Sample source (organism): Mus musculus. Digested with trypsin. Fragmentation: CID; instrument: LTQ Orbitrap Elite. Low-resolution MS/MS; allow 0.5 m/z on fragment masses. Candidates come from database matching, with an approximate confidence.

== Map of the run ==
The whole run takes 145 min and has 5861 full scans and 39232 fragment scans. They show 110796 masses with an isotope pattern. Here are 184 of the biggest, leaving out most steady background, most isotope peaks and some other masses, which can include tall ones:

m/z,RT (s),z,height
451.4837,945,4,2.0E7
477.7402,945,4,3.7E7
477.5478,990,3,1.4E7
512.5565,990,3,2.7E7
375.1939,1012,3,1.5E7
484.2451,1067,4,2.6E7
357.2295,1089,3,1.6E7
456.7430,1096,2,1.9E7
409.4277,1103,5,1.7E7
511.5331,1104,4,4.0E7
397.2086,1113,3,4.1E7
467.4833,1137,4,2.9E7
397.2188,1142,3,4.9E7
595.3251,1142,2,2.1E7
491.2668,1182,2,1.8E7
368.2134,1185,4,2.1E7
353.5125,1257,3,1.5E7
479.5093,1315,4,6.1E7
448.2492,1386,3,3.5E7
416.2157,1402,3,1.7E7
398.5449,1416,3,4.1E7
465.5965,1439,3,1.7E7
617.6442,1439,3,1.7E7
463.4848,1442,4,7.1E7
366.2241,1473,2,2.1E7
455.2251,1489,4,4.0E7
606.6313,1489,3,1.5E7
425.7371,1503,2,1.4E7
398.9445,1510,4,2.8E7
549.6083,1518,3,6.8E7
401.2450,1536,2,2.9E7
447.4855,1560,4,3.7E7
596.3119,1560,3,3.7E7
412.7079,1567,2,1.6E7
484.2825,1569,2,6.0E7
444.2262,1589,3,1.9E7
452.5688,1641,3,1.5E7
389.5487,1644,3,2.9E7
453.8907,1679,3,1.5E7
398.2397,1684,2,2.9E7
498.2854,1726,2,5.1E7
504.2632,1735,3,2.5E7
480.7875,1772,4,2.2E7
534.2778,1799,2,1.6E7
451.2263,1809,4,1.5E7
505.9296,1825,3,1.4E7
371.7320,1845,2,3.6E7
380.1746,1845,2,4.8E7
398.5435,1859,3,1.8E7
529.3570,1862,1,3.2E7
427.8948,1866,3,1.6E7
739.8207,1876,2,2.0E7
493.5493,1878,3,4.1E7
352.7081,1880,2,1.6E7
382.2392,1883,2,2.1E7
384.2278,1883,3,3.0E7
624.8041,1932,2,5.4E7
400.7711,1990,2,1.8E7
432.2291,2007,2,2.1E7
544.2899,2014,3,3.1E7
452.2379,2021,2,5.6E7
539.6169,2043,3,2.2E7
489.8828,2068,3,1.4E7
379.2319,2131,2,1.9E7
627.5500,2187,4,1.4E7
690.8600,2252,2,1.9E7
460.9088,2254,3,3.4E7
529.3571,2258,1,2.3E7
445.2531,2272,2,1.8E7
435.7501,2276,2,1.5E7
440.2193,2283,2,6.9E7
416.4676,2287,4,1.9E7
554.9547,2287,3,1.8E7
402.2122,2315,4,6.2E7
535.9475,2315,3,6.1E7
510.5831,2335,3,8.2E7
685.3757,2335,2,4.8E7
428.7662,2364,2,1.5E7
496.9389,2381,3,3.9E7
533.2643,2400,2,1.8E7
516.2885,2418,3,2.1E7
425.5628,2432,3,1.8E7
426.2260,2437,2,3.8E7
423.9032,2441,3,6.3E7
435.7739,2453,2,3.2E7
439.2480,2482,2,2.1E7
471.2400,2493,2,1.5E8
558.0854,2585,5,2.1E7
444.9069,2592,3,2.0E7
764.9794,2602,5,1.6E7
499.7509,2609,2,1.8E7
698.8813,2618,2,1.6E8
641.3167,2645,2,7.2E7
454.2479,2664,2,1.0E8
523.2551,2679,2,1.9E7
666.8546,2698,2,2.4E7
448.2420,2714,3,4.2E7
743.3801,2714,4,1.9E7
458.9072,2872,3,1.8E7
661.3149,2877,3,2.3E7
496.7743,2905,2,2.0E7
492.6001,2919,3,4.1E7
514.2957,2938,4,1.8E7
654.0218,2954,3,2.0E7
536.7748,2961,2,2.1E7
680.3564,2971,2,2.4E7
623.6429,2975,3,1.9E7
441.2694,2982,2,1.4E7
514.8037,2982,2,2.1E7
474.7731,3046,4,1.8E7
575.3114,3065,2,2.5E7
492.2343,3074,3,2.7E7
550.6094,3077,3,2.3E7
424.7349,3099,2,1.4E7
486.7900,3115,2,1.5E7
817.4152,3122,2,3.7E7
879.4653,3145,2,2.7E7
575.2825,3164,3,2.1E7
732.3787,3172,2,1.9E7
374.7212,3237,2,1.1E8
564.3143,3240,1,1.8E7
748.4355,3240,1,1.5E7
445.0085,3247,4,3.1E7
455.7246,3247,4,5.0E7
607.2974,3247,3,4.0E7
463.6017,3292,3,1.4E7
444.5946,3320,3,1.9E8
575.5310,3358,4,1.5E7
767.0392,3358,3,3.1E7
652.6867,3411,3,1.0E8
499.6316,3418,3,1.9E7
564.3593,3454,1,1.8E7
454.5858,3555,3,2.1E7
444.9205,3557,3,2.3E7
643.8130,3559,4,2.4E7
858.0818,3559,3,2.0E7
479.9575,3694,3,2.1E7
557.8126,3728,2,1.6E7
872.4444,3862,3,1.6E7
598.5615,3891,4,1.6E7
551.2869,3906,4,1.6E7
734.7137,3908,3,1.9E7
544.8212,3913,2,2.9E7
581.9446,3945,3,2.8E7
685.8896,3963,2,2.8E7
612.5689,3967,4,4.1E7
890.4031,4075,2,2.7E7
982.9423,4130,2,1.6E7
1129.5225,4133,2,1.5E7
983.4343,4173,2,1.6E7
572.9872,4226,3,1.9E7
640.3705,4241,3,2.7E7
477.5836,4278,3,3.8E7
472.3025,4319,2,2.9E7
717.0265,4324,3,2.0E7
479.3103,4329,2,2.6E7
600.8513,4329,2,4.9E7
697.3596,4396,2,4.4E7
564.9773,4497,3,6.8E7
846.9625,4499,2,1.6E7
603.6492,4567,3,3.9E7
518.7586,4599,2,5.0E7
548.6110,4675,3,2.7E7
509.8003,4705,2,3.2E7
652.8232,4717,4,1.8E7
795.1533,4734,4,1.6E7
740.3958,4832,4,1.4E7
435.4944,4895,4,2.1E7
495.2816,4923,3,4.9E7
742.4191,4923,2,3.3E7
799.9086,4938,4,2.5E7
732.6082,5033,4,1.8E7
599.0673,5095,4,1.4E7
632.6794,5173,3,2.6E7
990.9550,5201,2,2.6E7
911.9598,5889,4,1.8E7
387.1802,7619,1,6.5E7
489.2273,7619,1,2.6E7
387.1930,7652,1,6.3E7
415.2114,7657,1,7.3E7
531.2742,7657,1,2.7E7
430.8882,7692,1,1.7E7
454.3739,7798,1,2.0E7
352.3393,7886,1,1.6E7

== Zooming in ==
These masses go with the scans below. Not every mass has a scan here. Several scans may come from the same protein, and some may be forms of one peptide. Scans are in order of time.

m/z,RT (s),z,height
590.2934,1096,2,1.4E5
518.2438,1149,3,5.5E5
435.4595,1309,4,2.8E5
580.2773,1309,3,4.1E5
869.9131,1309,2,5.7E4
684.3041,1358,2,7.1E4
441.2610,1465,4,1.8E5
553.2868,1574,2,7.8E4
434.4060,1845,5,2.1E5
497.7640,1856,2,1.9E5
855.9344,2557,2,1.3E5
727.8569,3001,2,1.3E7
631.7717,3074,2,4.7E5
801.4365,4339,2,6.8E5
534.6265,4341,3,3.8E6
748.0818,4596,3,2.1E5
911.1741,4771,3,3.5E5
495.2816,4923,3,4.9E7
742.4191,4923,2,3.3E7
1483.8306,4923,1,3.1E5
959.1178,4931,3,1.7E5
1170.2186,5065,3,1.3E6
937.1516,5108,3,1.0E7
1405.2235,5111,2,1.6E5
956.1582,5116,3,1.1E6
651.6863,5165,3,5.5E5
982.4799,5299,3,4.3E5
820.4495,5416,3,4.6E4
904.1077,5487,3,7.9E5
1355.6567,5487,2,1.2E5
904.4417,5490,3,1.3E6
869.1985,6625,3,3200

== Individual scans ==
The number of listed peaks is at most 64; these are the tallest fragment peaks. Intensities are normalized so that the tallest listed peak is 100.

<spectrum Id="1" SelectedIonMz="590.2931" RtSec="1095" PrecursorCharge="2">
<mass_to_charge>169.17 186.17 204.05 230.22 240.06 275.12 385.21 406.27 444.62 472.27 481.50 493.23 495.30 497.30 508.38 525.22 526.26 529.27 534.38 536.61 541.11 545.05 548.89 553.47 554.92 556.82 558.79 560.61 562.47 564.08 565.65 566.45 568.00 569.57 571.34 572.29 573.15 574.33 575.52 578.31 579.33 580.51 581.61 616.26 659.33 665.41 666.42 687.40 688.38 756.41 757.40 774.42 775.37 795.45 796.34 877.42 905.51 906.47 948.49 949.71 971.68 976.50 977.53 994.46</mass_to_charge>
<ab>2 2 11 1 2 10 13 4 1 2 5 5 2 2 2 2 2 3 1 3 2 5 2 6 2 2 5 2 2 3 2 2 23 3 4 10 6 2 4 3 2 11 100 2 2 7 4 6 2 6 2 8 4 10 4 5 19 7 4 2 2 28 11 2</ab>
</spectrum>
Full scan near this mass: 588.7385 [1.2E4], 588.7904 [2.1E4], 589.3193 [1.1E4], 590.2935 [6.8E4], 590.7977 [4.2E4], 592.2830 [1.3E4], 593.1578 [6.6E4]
Fragment ions: none
Candidates, best first: unassigned

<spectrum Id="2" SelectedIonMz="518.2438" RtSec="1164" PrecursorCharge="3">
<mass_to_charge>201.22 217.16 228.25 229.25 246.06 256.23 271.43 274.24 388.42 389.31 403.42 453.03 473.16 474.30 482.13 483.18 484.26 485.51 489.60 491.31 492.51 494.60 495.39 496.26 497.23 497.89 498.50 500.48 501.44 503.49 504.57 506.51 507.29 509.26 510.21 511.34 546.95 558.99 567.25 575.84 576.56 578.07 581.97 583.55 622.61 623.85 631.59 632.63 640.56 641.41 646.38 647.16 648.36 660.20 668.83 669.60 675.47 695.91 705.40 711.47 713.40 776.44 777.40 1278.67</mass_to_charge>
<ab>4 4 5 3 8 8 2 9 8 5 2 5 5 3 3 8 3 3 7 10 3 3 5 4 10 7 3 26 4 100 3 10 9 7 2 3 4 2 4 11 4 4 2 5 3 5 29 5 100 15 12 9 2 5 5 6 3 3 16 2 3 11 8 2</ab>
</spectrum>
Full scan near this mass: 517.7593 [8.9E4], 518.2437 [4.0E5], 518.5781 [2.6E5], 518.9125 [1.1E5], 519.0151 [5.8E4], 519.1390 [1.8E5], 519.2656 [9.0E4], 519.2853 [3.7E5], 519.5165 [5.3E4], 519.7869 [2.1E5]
Fragment ions: [(246.06, "a2"), (256.23, "b2-H2O"), (274.24, "b2"), (388.42, "y3"), (503.49, "y4"), (504.57, "y4 isotope"), (575.84, "y10 2+"), (583.55, "b10 2+"), (631.59, "y11-H2O 2+ or b11-NH3 2+"), (640.56, "y11 2+"), (776.44, "y7"), (1278.67, "b11")]
Candidates, best first:
- (+57.02)-SEEDMKGSEDLKK - 50%
- SE(+57.02)EDMKGSEDLKK - 20%
Positional isomers that this scan does not fully resolve.

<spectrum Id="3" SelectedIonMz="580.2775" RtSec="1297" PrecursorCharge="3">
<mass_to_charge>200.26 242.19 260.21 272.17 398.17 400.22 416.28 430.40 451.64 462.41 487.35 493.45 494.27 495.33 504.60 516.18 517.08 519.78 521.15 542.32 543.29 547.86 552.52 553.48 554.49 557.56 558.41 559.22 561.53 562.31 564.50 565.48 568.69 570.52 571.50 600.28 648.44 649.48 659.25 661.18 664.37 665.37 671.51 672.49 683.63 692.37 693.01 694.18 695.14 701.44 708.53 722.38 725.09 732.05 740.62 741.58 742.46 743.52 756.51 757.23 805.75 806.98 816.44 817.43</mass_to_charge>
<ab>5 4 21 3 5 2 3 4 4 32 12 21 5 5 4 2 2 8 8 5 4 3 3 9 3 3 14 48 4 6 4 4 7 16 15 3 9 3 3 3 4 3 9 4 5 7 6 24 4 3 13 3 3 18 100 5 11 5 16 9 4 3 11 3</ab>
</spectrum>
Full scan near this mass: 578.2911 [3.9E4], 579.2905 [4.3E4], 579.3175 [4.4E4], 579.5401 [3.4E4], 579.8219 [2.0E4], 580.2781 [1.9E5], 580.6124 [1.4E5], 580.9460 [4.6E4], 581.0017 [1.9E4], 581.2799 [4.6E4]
Fragment ions: [(200.26, "a2"), (260.21, "y2"), (462.41, "y8 2+"), (487.35, "y4-NH3"), (648.44, "y6"), (649.48, "y6 isotope"), (692.37, "y12 2+"), (701.44, "b6"), (740.62, "b13 2+"), (756.51, "y13 2+"), (816.44, "b7"), (817.43, "b7 isotope")]
Candidates, best first:
- NLKSEEDM(+15.99)KGSEDLK - 99%

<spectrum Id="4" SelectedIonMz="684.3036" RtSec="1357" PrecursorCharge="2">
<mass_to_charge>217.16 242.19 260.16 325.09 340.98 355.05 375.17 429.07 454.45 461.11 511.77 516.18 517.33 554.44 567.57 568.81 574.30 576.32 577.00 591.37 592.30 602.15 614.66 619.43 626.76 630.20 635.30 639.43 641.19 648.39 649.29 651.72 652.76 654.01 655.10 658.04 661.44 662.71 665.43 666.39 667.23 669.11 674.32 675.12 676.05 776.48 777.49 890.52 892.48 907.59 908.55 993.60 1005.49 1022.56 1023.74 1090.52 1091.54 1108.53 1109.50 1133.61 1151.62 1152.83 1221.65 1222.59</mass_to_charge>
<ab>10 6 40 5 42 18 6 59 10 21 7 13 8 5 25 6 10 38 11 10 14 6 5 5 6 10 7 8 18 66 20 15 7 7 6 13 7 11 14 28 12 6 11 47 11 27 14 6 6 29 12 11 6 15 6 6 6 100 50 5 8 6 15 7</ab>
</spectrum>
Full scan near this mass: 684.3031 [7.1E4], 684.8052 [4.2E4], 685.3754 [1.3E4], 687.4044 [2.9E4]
Fragment ions: [(217.16, "b2"), (242.19, "y2-H2O"), (260.16, "y2"), (375.17, "y3"), (454.45, "y8 2+"), (461.11, "b4"), (511.77, "y9 2+"), (567.57, "y10-H2O 2+"), (574.30, "b5-H2O"), (576.32, "y10 2+"), (591.37, "y5"), (592.30, "b5"), (641.19, "y11 2+"), (648.39, "y6"), (649.29, "y6 isotope"), (675.12, "prec-H2O 2+"), (776.48, "y7"), (890.52, "y8-NH3"), (907.59, "y8"), (908.55, "y8 isotope"), (993.60, "b9"), (1005.49, "y9-NH3"), (1022.56, "y9"), (1023.74, "y9 isotope"), (1090.52, "b10-H2O"), (1108.53, "b10"), (1109.50, "b10 isotope"), (1133.61, "y10-H2O"), (1151.62, "y10"), (1221.65, "b11"), (1222.59, "b11 isotope")]
Candidates, best first:
- SEEDMKGSEDLK - 99%

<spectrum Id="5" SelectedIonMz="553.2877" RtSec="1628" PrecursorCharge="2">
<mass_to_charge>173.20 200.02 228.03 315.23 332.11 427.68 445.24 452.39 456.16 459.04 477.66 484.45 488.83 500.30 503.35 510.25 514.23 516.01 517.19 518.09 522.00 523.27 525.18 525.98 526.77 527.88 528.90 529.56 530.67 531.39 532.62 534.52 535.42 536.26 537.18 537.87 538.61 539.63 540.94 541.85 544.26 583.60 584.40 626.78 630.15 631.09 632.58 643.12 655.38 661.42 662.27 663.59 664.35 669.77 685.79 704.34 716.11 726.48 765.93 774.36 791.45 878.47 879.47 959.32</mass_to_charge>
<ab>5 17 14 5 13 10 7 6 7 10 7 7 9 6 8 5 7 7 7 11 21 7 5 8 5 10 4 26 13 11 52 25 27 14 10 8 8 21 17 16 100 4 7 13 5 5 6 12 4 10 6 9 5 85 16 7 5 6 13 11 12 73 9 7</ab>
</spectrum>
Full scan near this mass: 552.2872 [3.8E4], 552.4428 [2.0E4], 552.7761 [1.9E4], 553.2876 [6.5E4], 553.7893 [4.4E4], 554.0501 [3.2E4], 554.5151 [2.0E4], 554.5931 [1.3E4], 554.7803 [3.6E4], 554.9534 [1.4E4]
Fragment ions: [(200.02, "a2"), (228.03, "b2"), (332.11, "y3"), (445.24, "y4"), (544.26, "prec-H2O 2+"), (661.42, "b6"), (704.34, "y6"), (774.36, "b7"), (791.45, "y7"), (878.47, "y8"), (879.47, "y8 isotope")]
Candidates, best first:
- (+57.02)-AVSSQMIGQK - 65%

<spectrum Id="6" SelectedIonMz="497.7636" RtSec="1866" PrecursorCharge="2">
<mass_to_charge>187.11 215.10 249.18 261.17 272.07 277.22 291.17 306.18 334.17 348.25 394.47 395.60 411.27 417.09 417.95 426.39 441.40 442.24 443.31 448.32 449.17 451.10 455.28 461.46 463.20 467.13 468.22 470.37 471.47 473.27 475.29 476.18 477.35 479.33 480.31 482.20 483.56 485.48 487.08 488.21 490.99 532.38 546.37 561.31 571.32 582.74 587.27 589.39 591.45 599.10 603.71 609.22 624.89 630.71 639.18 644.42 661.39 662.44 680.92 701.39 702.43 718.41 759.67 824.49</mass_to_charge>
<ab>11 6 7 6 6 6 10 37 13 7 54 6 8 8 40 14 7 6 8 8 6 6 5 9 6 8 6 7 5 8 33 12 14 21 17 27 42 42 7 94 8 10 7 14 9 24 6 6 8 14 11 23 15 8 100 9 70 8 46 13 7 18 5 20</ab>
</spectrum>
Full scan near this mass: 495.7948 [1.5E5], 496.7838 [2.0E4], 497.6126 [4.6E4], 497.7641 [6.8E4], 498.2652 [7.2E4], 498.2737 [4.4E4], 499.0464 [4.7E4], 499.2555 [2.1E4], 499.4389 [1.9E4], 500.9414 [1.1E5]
Fragment ions: [(187.11, "y2-NH3"), (291.17, "y3"), (306.18, "a2"), (334.17, "b2"), (463.20, "b3"), (532.38, "y5"), (591.45, "b4"), (644.42, "y6-NH3"), (661.39, "y6"), (662.44, "y6 isotope"), (824.49, "y7")]
Candidates, best first:
- (+57.02)-LYEQLSGK - 35%

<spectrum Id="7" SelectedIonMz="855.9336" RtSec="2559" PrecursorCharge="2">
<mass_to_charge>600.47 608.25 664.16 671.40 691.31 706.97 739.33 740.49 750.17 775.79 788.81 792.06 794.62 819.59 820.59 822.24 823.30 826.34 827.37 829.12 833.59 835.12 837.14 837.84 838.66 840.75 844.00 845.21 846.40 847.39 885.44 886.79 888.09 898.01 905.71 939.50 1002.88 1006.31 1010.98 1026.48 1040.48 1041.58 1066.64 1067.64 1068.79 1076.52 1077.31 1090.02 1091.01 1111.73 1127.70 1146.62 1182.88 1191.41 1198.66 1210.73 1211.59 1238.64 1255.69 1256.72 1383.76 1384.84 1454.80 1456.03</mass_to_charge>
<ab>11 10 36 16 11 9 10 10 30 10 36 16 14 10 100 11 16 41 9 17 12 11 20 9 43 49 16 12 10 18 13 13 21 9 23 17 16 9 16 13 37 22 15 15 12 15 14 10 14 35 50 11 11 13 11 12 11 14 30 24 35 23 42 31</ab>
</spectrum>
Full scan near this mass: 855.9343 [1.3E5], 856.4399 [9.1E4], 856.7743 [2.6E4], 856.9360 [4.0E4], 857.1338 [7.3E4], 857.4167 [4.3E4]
Fragment ions: [(600.47, "b7"), (608.25, "y6"), (664.16, "y14 2+"), (671.40, "b8"), (739.33, "y7"), (792.06, "y17 2+"), (826.34, "y8"), (827.37, "y8 isotope"), (939.50, "y9"), (1040.48, "y10"), (1041.58, "y10 isotope"), (1111.73, "y11"), (1146.62, "a13"), (1198.66, "y12"), (1238.64, "y13-NH3"), (1255.69, "y13"), (1256.72, "y13 isotope"), (1383.76, "y15"), (1384.84, "y15 isotope"), (1454.80, "y16")]
Candidates, best first:
- (+57.02)-AKAGAGSATLSMAYAGAR - 55%
- AK(+57.02)AGAGSATLSMAYAGAR - 20%
Positional isomers that this scan does not fully resolve.

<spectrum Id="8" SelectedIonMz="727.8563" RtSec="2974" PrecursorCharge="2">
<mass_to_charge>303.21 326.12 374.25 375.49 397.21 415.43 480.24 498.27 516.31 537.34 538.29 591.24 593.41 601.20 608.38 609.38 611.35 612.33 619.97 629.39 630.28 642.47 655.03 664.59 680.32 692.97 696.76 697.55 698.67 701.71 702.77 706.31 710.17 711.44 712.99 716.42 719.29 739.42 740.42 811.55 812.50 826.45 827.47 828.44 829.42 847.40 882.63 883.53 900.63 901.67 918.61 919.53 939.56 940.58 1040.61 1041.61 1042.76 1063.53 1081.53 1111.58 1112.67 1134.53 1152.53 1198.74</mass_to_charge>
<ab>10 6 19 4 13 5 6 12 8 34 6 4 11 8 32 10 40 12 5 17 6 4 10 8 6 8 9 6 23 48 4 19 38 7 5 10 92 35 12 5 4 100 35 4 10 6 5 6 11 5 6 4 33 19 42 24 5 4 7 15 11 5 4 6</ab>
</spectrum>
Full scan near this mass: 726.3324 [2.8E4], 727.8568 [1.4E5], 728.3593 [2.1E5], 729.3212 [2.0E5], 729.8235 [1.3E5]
Fragment ions: [(303.21, "y3"), (326.12, "b5-H2O"), (374.25, "y4"), (397.21, "b6-H2O"), (498.27, "b7-H2O"), (516.31, "b7"), (537.34, "y5"), (538.29, "y5 isotope"), (608.38, "y6"), (609.38, "y6 isotope"), (611.35, "b8-H2O"), (612.33, "b8-H2O isotope"), (629.39, "b8"), (630.28, "b8 isotope"), (655.03, "y14-H2O 2+"), (716.42, "b9"), (719.29, "prec-H2O 2+"), (739.42, "y7"), (740.42, "y7 isotope"), (826.45, "y8"), (827.47, "y8 isotope"), (829.42, "b10-H2O"), (847.40, "b10"), (918.61, "b11"), (919.53, "b11 isotope"), (939.56, "y9"), (940.58, "y9 isotope"), (1040.61, "y10"), (1041.61, "y10 isotope"), (1063.53, "b12-H2O"), (1081.53, "b12"), (1111.58, "y11"), (1112.67, "y11 isotope"), (1134.53, "b13-H2O"), (1152.53, "b13"), (1198.74, "y12")]
Candidates, best first:
- AGAGSATLSMAYAGAR - 99%

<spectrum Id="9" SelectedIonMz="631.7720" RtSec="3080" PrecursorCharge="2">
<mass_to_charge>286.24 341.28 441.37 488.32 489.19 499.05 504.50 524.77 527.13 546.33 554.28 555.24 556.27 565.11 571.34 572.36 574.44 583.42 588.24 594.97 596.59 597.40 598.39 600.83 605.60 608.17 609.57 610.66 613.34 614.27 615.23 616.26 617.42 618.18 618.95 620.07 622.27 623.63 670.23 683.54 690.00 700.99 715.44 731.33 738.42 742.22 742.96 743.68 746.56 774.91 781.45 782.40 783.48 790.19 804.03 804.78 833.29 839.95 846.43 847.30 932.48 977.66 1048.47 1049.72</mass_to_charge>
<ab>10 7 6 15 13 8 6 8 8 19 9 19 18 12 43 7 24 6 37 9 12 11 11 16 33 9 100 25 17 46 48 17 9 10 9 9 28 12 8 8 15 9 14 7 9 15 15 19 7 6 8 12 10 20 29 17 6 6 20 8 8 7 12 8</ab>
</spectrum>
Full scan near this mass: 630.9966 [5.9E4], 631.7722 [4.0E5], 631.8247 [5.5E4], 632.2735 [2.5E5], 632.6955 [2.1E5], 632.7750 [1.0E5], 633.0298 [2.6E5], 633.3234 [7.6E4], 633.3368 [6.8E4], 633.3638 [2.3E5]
Fragment ions: none
Candidates, best first: no reliable match

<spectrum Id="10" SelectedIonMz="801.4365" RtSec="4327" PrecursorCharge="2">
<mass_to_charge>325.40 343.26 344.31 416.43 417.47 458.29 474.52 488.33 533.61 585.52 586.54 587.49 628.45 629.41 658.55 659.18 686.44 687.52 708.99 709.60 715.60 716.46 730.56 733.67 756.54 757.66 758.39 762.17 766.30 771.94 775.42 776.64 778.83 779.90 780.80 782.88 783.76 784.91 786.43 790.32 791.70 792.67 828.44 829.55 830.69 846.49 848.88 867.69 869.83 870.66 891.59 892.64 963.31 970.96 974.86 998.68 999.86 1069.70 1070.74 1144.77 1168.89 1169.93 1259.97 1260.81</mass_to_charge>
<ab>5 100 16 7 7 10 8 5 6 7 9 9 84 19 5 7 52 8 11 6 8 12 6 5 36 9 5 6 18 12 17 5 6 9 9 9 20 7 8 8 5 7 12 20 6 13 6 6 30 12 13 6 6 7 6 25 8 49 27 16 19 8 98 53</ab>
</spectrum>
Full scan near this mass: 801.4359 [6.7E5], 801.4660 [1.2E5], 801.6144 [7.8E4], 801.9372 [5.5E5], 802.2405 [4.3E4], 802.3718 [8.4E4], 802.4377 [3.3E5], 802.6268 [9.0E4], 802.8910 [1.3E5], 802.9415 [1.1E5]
Fragment ions: [(325.40, "y3-H2O"), (343.26, "y3"), (416.43, "b4-H2O"), (458.29, "y4"), (586.54, "b6-H2O"), (587.49, "b6-NH3"), (628.45, "y6"), (629.41, "y6 isotope"), (658.55, "y12 2+"), (708.99, "y13 2+"), (716.46, "b7-NH3"), (756.54, "y7"), (757.66, "y7 isotope"), (766.30, "y14 2+"), (792.67, "prec-H2O 2+"), (828.44, "b8-H2O"), (829.55, "b8-NH3"), (830.69, "b8-NH3 isotope"), (846.49, "b8"), (869.83, "y8"), (870.66, "y8 isotope"), (998.68, "y9"), (999.86, "y9 isotope"), (1069.70, "y10"), (1070.74, "y10 isotope"), (1144.77, "b11"), (1168.89, "y11"), (1169.93, "y11 isotope")]
Candidates, best first:
- ANTFVAELKGLDPAR - 99%

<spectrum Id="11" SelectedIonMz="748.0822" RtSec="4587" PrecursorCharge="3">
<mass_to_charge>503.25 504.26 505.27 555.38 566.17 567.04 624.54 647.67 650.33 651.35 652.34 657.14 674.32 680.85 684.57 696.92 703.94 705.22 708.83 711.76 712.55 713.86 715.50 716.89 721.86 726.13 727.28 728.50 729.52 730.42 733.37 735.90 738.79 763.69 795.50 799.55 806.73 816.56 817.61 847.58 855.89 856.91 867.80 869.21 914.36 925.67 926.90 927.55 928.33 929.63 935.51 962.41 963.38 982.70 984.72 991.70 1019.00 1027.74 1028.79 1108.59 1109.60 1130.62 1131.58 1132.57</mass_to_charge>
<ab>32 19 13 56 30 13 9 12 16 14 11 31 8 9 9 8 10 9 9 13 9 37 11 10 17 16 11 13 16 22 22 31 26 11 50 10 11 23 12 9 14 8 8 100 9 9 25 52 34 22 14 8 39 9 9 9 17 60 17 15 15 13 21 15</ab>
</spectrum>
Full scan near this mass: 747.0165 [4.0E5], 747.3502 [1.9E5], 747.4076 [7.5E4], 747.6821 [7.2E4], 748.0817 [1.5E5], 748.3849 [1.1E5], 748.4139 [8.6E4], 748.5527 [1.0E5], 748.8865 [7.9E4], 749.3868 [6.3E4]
Fragment ions: [(657.14, "b12 2+ or y18 3+"), (713.86, "b13 2+"), (715.50, "y7"), (799.55, "b15 2+ or y8-NH3"), (806.73, "y15 2+"), (816.56, "y8"), (817.61, "y8 isotope"), (855.89, "b16 2+"), (927.55, "y17 2+"), (929.63, "y9"), (984.72, "y18 2+"), (991.70, "b19 2+")]
Candidates, best first:
- GSEDLKKHGC(+57.02)TVLTALGTILK as its M+1 isotope - 99%

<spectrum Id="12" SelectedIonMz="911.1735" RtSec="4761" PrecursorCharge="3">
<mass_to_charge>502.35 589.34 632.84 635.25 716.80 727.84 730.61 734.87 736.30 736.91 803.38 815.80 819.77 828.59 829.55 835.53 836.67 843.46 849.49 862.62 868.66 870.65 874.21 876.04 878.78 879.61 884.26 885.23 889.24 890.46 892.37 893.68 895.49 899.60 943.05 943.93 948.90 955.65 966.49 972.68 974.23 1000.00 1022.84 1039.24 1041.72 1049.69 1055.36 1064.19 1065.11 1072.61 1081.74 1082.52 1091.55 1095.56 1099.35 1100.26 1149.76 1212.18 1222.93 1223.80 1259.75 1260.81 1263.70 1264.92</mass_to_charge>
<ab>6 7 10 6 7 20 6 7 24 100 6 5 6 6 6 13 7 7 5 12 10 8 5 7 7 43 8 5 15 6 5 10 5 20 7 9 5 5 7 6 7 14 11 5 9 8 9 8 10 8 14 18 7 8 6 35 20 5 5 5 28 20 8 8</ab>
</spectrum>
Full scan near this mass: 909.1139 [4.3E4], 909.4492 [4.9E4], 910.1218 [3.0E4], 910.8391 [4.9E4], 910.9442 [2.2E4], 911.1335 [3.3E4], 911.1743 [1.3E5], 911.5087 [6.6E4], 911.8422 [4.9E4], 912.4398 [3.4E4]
Fragment ions: [(736.30, "b21 3+"), (736.91, "y15 2+"), (835.53, "y9"), (836.67, "y9 isotope"), (862.62, "b26 3+"), (870.65, "y18-H2O 2+"), (879.61, "y18 2+"), (899.60, "b17 2+"), (943.93, "y19 2+"), (1000.00, "y20 2+"), (1049.69, "y11"), (1100.26, "y22 2+"), (1149.76, "y23 2+"), (1259.75, "b12"), (1260.81, "b12 isotope")]
Candidates, best first:
- ANTFVAELKGLDPARVN(+0.98)VPVIGGHAGK - 85%

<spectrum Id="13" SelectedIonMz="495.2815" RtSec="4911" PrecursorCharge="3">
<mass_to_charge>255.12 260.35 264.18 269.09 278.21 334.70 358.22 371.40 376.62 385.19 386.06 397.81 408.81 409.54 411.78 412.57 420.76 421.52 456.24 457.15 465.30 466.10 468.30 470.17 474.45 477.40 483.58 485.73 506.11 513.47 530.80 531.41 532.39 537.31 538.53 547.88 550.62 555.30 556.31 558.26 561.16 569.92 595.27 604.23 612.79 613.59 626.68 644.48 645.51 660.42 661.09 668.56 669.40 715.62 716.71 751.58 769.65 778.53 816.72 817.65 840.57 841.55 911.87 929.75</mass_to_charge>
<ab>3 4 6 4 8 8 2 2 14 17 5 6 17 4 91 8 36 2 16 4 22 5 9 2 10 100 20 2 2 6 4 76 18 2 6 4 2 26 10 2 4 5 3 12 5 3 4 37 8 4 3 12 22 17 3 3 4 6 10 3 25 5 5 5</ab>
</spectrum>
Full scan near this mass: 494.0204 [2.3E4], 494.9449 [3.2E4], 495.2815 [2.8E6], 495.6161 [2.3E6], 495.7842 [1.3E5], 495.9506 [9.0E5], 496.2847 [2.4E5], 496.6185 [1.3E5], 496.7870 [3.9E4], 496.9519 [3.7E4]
Fragment ions: [(260.35, "y2"), (385.19, "b7 2+"), (408.81, "y8 2+"), (411.78, "b8-H2O 2+"), (420.76, "b8 2+"), (456.24, "b4"), (457.15, "b4 isotope"), (465.30, "y9 2+"), (468.30, "b9-H2O 2+"), (474.45, "y4"), (477.40, "b9 2+"), (513.47, "y5-H2O"), (531.41, "y5"), (532.39, "y5 isotope"), (537.31, "b5-H2O"), (555.30, "b5"), (556.31, "b5 isotope"), (644.48, "y6"), (668.56, "b6"), (669.40, "b13 2+"), (715.62, "y7"), (716.71, "y7 isotope"), (816.72, "y8"), (817.65, "y8 isotope"), (840.57, "b8"), (841.55, "b8 isotope"), (929.75, "y9")]
Candidates, best first:
- HGC(+57.02)TVLTALGTILK - 99%

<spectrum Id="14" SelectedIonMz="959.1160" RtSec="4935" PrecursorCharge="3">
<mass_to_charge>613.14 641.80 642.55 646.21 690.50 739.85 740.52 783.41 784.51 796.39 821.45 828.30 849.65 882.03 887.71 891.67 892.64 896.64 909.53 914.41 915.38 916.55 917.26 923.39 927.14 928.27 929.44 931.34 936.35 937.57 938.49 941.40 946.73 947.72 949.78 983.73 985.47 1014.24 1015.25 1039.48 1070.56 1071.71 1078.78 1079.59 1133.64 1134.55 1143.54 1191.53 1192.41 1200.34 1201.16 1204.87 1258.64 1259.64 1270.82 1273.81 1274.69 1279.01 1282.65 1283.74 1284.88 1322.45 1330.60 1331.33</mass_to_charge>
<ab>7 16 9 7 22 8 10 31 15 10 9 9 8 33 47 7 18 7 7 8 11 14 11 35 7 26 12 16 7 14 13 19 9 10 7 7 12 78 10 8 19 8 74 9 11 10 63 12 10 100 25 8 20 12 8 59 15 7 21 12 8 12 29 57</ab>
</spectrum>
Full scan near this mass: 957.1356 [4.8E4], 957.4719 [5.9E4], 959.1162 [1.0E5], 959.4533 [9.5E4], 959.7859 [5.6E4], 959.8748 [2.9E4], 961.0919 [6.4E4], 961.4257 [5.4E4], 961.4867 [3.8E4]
Fragment ions: [(828.30, "y14 2+"), (849.65, "y22 3+"), (887.71, "y23 3+"), (892.64, "y15 2+"), (928.27, "y16 2+"), (985.47, "y17 2+"), (1014.24, "y18 2+"), (1078.78, "y19 2+"), (1200.34, "y21 2+"), (1273.81, "y22 2+"), (1330.60, "y23 2+")]
Candidates, best first:
- TLNFNEEGDAEEAMVDNWRPAQPLK as its M+1 isotope - 55%
- TLNFNEEGDAEEAMVDN(+0.98)WRPAQPLK - 15%
- TLNFNEEGDAEEAMVDNWRPAQ(+0.98)PLK - 10%

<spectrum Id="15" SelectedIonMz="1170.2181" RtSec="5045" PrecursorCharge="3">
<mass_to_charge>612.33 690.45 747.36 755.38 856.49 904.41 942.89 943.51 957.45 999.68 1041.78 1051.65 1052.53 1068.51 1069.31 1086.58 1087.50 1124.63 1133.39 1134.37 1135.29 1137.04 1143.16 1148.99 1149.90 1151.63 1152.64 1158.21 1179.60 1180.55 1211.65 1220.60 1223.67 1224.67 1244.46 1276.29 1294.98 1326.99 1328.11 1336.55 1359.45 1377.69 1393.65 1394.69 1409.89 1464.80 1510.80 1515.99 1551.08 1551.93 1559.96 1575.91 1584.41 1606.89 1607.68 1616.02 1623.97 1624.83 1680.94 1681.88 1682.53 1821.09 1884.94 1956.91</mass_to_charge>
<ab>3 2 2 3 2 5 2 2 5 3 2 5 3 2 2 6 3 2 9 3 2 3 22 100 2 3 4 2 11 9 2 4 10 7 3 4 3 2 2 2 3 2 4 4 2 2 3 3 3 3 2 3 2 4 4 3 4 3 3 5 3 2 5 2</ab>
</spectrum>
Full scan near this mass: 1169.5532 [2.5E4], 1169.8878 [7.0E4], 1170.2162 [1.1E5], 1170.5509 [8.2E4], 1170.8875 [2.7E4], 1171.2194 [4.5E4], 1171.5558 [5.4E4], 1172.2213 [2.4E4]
Fragment ions: [(612.33, "y10 2+"), (690.45, "b5"), (755.38, "y6"), (856.49, "y7"), (904.41, "b7"), (942.89, "y17 2+"), (957.45, "y8"), (999.68, "y18 2+"), (1051.65, "b8"), (1052.53, "b8 isotope"), (1068.51, "y9-H2O"), (1143.16, "b20 2+"), (1179.60, "b9"), (1180.55, "b9 isotope"), (1211.65, "b21 2+"), (1223.67, "y10"), (1224.67, "y10 isotope"), (1276.29, "b22 2+"), (1359.45, "y24 2+"), (1393.65, "y12"), (1394.69, "y12 isotope"), (1409.89, "y25 2+"), (1464.80, "y13"), (1510.80, "b12"), (1515.99, "b26 2+"), (1551.93, "y14"), (1616.02, "b28 2+"), (1623.97, "b13"), (1624.83, "b13 isotope"), (1884.94, "y17"), (1956.91, "b16")]
Candidates, best first:
- FRC(+57.02)PETLFQPSFIGM(+15.99)ESAGIHETTYNSIMK as its M+1 isotope - 85%

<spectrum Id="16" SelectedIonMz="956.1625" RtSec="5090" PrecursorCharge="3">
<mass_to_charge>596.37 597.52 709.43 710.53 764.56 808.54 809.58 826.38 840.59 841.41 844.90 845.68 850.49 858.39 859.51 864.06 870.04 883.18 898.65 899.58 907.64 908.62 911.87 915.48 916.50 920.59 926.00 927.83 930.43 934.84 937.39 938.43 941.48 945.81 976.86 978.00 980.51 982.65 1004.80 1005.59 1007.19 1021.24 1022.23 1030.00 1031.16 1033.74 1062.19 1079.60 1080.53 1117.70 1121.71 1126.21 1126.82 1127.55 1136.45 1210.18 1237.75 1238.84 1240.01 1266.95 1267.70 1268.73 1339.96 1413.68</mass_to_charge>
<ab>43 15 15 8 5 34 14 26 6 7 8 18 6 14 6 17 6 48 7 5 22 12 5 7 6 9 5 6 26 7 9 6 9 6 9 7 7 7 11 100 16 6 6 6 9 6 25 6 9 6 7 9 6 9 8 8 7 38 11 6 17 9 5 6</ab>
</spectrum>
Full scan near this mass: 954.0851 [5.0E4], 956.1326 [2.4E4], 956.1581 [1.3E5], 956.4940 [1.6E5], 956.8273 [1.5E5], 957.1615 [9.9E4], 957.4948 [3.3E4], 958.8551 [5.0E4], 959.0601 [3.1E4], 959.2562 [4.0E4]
Fragment ions: none
Candidates, best first: none found

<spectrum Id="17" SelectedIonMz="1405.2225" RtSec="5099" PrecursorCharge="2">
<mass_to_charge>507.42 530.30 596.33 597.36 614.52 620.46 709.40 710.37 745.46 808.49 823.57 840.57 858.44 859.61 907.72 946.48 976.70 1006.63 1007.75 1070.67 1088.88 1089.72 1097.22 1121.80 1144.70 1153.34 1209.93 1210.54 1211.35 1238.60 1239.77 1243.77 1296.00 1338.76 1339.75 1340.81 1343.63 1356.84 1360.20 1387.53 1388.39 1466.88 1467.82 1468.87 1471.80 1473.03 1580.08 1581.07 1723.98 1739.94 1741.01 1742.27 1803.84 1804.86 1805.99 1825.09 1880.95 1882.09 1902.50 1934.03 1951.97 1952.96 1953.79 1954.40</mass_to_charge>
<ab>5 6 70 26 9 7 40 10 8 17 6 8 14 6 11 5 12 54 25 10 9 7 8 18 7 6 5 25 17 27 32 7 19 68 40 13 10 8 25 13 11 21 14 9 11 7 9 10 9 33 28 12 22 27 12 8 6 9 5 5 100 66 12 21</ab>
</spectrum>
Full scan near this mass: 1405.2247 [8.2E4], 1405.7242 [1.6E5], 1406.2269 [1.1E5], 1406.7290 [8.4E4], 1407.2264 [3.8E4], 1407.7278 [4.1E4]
Fragment ions: [(596.33, "y6"), (597.36, "y6 isotope"), (709.40, "y7"), (710.37, "y7 isotope"), (745.46, "b7"), (808.49, "y8"), (840.57, "b8-H2O"), (858.44, "b8"), (859.61, "b8 isotope"), (907.72, "y9"), (976.70, "y18 2+"), (1006.63, "y10"), (1007.75, "y10 isotope"), (1070.67, "b10"), (1097.22, "y20 2+"), (1121.80, "y11"), (1238.60, "y23 2+"), (1338.76, "y13"), (1339.75, "y13 isotope"), (1343.63, "b12"), (1466.88, "y14"), (1467.82, "y14 isotope"), (1471.80, "b13"), (1580.08, "y15"), (1581.07, "y15 isotope"), (1739.94, "y16"), (1741.01, "y16 isotope"), (1803.84, "b16"), (1804.86, "b16 isotope"), (1934.03, "y18-H2O"), (1951.97, "y18"), (1952.96, "y18 isotope")]
Candidates, best first:
- GYLGPEQLPDC(+57.02)LKGC(+57.02)DVVVIPAGVPR - 99%

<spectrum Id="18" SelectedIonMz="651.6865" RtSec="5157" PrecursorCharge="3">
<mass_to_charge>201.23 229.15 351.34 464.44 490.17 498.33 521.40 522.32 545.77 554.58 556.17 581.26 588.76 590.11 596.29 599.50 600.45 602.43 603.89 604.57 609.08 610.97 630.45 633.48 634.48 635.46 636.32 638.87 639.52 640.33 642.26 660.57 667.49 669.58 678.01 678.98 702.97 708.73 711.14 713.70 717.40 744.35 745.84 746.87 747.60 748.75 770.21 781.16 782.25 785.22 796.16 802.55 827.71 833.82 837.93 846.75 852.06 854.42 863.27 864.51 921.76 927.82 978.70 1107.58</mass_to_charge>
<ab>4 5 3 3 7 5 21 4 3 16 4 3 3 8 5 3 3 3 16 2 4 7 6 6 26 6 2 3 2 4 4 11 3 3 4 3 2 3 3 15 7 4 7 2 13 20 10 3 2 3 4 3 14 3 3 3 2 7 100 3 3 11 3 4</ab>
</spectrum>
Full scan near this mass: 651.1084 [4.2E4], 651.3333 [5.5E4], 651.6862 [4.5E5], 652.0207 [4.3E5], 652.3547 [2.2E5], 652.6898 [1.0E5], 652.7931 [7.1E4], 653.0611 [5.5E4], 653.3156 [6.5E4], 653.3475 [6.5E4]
Fragment ions: none
Candidates, best first: no reliable match

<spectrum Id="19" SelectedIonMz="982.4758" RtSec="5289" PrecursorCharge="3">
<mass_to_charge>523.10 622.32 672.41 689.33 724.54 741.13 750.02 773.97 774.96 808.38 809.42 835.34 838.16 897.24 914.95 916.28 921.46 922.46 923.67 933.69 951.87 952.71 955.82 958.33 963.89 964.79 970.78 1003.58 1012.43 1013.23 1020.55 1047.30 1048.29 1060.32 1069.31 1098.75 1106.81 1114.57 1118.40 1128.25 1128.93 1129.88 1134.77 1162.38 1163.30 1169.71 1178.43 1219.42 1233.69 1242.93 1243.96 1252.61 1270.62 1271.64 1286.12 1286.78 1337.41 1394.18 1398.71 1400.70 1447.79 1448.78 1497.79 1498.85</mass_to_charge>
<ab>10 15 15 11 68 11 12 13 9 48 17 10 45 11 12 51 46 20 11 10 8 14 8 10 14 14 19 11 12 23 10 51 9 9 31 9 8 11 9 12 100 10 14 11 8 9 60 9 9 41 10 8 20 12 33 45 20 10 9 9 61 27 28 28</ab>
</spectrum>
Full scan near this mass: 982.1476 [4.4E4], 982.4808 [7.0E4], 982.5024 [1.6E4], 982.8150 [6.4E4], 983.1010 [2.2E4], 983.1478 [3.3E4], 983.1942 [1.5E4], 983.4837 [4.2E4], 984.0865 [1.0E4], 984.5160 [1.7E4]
Fragment ions: [(622.32, "y6"), (689.33, "b7"), (808.38, "y8"), (809.42, "y8 isotope"), (835.34, "b8-NH3"), (916.28, "y18 2+"), (921.46, "y9"), (922.46, "y9 isotope"), (1003.58, "y10-NH3"), (1013.23, "b19 2+"), (1020.55, "y10"), (1047.30, "y20 2+"), (1069.31, "b20 2+"), (1114.57, "b10"), (1128.93, "y21 2+"), (1178.43, "y22 2+"), (1242.93, "y23 2+"), (1252.61, "b12-H2O"), (1270.62, "b12"), (1271.64, "b12 isotope"), (1286.78, "y24 2+"), (1337.41, "y25 2+"), (1394.18, "y26 2+"), (1398.71, "b13"), (1497.79, "b14"), (1498.85, "b14 isotope")]
Candidates, best first:
- ASNTSEVYFDGVKVPSEN(+0.98)VLGEVGDGFK - 30%
- ASNTSEVYFDGVKVPSENVLGEVGDGFK as its M+1 isotope - 5%
Either deamidation, or the instrument picked a heavier isotope.

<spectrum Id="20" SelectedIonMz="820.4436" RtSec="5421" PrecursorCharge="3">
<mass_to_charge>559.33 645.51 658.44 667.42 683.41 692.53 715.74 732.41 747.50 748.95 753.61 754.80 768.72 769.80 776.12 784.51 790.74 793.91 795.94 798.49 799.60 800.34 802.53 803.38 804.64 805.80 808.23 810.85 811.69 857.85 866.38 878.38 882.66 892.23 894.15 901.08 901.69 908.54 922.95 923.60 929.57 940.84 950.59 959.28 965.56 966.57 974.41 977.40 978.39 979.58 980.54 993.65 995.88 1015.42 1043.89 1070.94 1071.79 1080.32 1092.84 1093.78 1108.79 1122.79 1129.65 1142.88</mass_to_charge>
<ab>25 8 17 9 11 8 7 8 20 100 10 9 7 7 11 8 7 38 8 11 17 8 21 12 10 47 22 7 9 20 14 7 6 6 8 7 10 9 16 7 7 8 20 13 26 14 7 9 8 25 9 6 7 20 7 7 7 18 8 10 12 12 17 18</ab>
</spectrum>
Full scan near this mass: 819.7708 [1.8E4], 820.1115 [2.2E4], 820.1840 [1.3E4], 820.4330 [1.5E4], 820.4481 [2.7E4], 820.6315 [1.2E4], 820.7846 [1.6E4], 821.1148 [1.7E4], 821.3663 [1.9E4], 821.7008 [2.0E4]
Fragment ions: [(559.33, "y5"), (658.44, "y6"), (683.41, "b11 2+"), (732.41, "y13 2+"), (747.50, "b12 2+"), (776.12, "b13 2+"), (882.66, "b7"), (908.54, "y8"), (950.59, "b16 2+"), (965.56, "y9"), (966.57, "y9 isotope"), (1108.79, "b9"), (1142.88, "b20 2+")]
Candidates, best first:
- LLREELQLLQEQGSYVGEVVR as its M+1 isotope - 45%
- LLREELQLLQEQ(+0.98)GSYVGEVVR - 25%
- LLREELQLLQ(+0.98)EQGSYVGEVVR - 10%

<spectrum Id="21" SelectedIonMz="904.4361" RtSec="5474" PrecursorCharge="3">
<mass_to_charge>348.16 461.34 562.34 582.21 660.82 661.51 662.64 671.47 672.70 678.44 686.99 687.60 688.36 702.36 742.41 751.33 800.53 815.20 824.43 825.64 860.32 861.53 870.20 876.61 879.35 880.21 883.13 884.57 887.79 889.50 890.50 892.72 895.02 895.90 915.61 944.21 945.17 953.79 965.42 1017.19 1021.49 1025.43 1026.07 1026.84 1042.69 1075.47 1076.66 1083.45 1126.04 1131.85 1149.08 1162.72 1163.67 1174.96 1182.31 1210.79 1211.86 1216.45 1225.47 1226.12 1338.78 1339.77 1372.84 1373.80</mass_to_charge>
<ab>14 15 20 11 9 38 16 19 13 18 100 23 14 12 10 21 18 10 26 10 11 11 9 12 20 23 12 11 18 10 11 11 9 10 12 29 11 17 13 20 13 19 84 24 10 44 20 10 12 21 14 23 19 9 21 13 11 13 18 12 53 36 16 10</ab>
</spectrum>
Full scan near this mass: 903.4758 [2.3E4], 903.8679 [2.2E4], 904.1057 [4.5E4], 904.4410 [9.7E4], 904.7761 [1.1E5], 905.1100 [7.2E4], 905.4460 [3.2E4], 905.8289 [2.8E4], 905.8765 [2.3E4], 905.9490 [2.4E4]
Fragment ions: [(348.16, "y3"), (461.34, "y4"), (562.34, "b4"), (661.51, "b5"), (662.64, "b5 isotope"), (671.47, "y6"), (686.99, "y12 2+"), (751.33, "y13 2+"), (800.53, "y7"), (824.43, "b6"), (880.21, "y15 2+"), (915.61, "y8"), (1026.07, "y17 2+"), (1075.47, "y9 or y18 2+"), (1126.04, "b18 2+"), (1162.72, "y10"), (1163.67, "y10 isotope"), (1210.79, "b9"), (1211.86, "b9 isotope"), (1225.47, "y20 2+"), (1226.12, "b20 2+"), (1372.84, "y12"), (1373.80, "y12 isotope")]
Candidates, best first:
- YVWLVYEQEQ(+0.98)PLSC(+57.02)DEPILSNK - 65%
- YVWLVYEQ(+0.98)EQPLSC(+57.02)DEPILSNK - 30%
Positional isomers that this scan does not fully resolve.

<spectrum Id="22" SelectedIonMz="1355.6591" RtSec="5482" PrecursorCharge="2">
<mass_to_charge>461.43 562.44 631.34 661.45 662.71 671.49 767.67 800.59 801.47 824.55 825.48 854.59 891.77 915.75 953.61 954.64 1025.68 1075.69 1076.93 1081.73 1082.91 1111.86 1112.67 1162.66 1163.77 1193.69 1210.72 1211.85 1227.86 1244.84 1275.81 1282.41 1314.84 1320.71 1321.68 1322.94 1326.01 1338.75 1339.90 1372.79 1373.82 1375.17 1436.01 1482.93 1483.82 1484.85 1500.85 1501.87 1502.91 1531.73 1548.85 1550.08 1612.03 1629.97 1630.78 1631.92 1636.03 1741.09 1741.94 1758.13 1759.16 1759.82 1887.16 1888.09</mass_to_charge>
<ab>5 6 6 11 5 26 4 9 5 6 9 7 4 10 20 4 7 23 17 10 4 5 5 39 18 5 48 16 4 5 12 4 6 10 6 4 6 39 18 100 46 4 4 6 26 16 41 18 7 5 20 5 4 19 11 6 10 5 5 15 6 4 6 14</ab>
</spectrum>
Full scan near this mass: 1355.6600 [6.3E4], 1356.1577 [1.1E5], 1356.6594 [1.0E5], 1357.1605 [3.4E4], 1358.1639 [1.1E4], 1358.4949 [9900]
Fragment ions: [(461.43, "y4"), (562.44, "b4"), (661.45, "b5"), (671.49, "y6"), (800.59, "y7"), (801.47, "y7 isotope"), (824.55, "b6"), (915.75, "y8"), (953.61, "b7"), (954.64, "b7 isotope"), (1025.68, "y17 2+"), (1075.69, "y9"), (1081.73, "b8"), (1082.91, "b8 isotope"), (1162.66, "y10"), (1163.77, "y10 isotope"), (1193.69, "b9-NH3"), (1210.72, "b9"), (1211.85, "b9 isotope"), (1275.81, "y11"), (1320.71, "b10-H2O"), (1338.75, "b10"), (1339.90, "b10 isotope"), (1372.79, "y12"), (1373.82, "y12 isotope"), (1482.93, "y13-H2O"), (1483.82, "y13-NH3"), (1484.85, "y13-NH3 isotope"), (1500.85, "y13"), (1501.87, "y13 isotope"), (1548.85, "b12"), (1612.03, "y14-H2O"), (1629.97, "y14"), (1630.78, "y14 isotope"), (1636.03, "b13"), (1758.13, "y15"), (1759.16, "y15 isotope")]
Candidates, best first:
- YVWLVYEQEQPLSC(+57.02)DEPILSNK - 99%

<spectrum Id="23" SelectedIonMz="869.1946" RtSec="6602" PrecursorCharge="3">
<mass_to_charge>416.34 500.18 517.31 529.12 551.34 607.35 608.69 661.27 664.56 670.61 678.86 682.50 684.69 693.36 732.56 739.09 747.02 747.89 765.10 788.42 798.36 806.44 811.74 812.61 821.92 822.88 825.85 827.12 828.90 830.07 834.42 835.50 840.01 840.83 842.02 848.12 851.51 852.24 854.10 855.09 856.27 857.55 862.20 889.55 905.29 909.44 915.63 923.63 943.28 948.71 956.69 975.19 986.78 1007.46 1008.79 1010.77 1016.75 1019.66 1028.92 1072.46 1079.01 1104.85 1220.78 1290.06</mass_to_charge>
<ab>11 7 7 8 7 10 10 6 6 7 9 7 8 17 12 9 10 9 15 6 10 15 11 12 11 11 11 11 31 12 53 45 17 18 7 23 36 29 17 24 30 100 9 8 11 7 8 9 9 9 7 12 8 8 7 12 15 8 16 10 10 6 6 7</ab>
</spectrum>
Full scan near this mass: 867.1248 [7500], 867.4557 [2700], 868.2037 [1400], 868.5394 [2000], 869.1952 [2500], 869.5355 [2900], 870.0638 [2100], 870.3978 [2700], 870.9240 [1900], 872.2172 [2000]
Fragment ions: none
Candidates, best first: unidentified

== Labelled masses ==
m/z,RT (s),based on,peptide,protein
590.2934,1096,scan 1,unknown,-
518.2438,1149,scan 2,(+57.02)-SEEDMKGSEDLKK (only a guess),"Mb, if the peptide is right"
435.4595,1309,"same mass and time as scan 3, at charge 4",NLKSEEDM(+15.99)KGSEDLK,Mb
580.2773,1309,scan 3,NLKSEEDM(+15.99)KGSEDLK,Mb
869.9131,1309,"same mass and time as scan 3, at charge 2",NLKSEEDM(+15.99)KGSEDLK,Mb
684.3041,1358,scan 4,SEEDMKGSEDLK,Mb
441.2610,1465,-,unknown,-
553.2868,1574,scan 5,(+57.02)-AVSSQMIGQK (uncertain),"Sucla2, if the peptide is right"
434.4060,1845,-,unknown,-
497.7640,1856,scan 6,(+57.02)-LYEQLSGK (only a guess),"Pebp1, if the peptide is right"
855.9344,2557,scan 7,(+57.02)-AKAGAGSATLSMAYAGAR (uncertain),"Mdh2, if the peptide is right"
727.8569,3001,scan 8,AGAGSATLSMAYAGAR,Mdh2
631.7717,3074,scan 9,unknown,-
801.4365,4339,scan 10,ANTFVAELKGLDPAR,Mdh2
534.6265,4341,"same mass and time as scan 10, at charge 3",ANTFVAELKGLDPAR,Mdh2
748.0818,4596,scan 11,GSEDLKKHGC(+57.02)TVLTALGTILK as its M+1 isotope,Mb
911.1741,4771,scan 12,ANTFVAELKGLDPARVN(+0.98)VPVIGGHAGK,Mdh2
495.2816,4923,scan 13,HGC(+57.02)TVLTALGTILK,Mb
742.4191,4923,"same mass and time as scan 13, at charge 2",HGC(+57.02)TVLTALGTILK,Mb
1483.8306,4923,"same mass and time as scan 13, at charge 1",HGC(+57.02)TVLTALGTILK,Mb
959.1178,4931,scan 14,TLNFNEEGDAEEAMVDNWRPAQPLK as its M+1 isotope (uncertain),"Ca2, if the peptide is right"
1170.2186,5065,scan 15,FRC(+57.02)PETLFQPSFIGM(+15.99)ESAGIHETTYNSIMK as its M+1 isotope,Acta1 (or a close relative)
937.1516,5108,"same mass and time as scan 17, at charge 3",GYLGPEQLPDC(+57.02)LKGC(+57.02)DVVVIPAGVPR,Mdh2
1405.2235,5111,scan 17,GYLGPEQLPDC(+57.02)LKGC(+57.02)DVVVIPAGVPR,Mdh2
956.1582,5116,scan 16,unknown,-
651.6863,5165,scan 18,unknown,-
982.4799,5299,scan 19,ASNTSEVYFDGVKVPSEN(+0.98)VLGEVGDGFK (only a guess),"Acadvl, if the peptide is right"
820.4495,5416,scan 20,LLREELQLLQEQGSYVGEVVR as its M+1 isotope (modification uncertain),Psmc5
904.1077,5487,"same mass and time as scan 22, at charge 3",YVWLVYEQEQPLSC(+57.02)DEPILSNK,Pebp1
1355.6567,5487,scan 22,YVWLVYEQEQPLSC(+57.02)DEPILSNK,Pebp1
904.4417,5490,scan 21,YVWLVYEQEQ(+0.98)PLSC(+57.02)DEPILSNK (site uncertain),Pebp1
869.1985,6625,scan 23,unknown,-

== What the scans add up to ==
- Scans 3, 4, 11 and 13: 4 peptides of Myoglobin (Mb, P04247). These scans cover residues 49-78 of its 154 residues. Scan 2 may belong here too.
- Scans 8, 10, 12 and 17: 4 peptides of Malate dehydrogenase, mitochondrial (Mdh2, P08249). These scans cover residues 79-104, 177-203 and 242-257 of its 338 residues. Scan 7 may belong here too.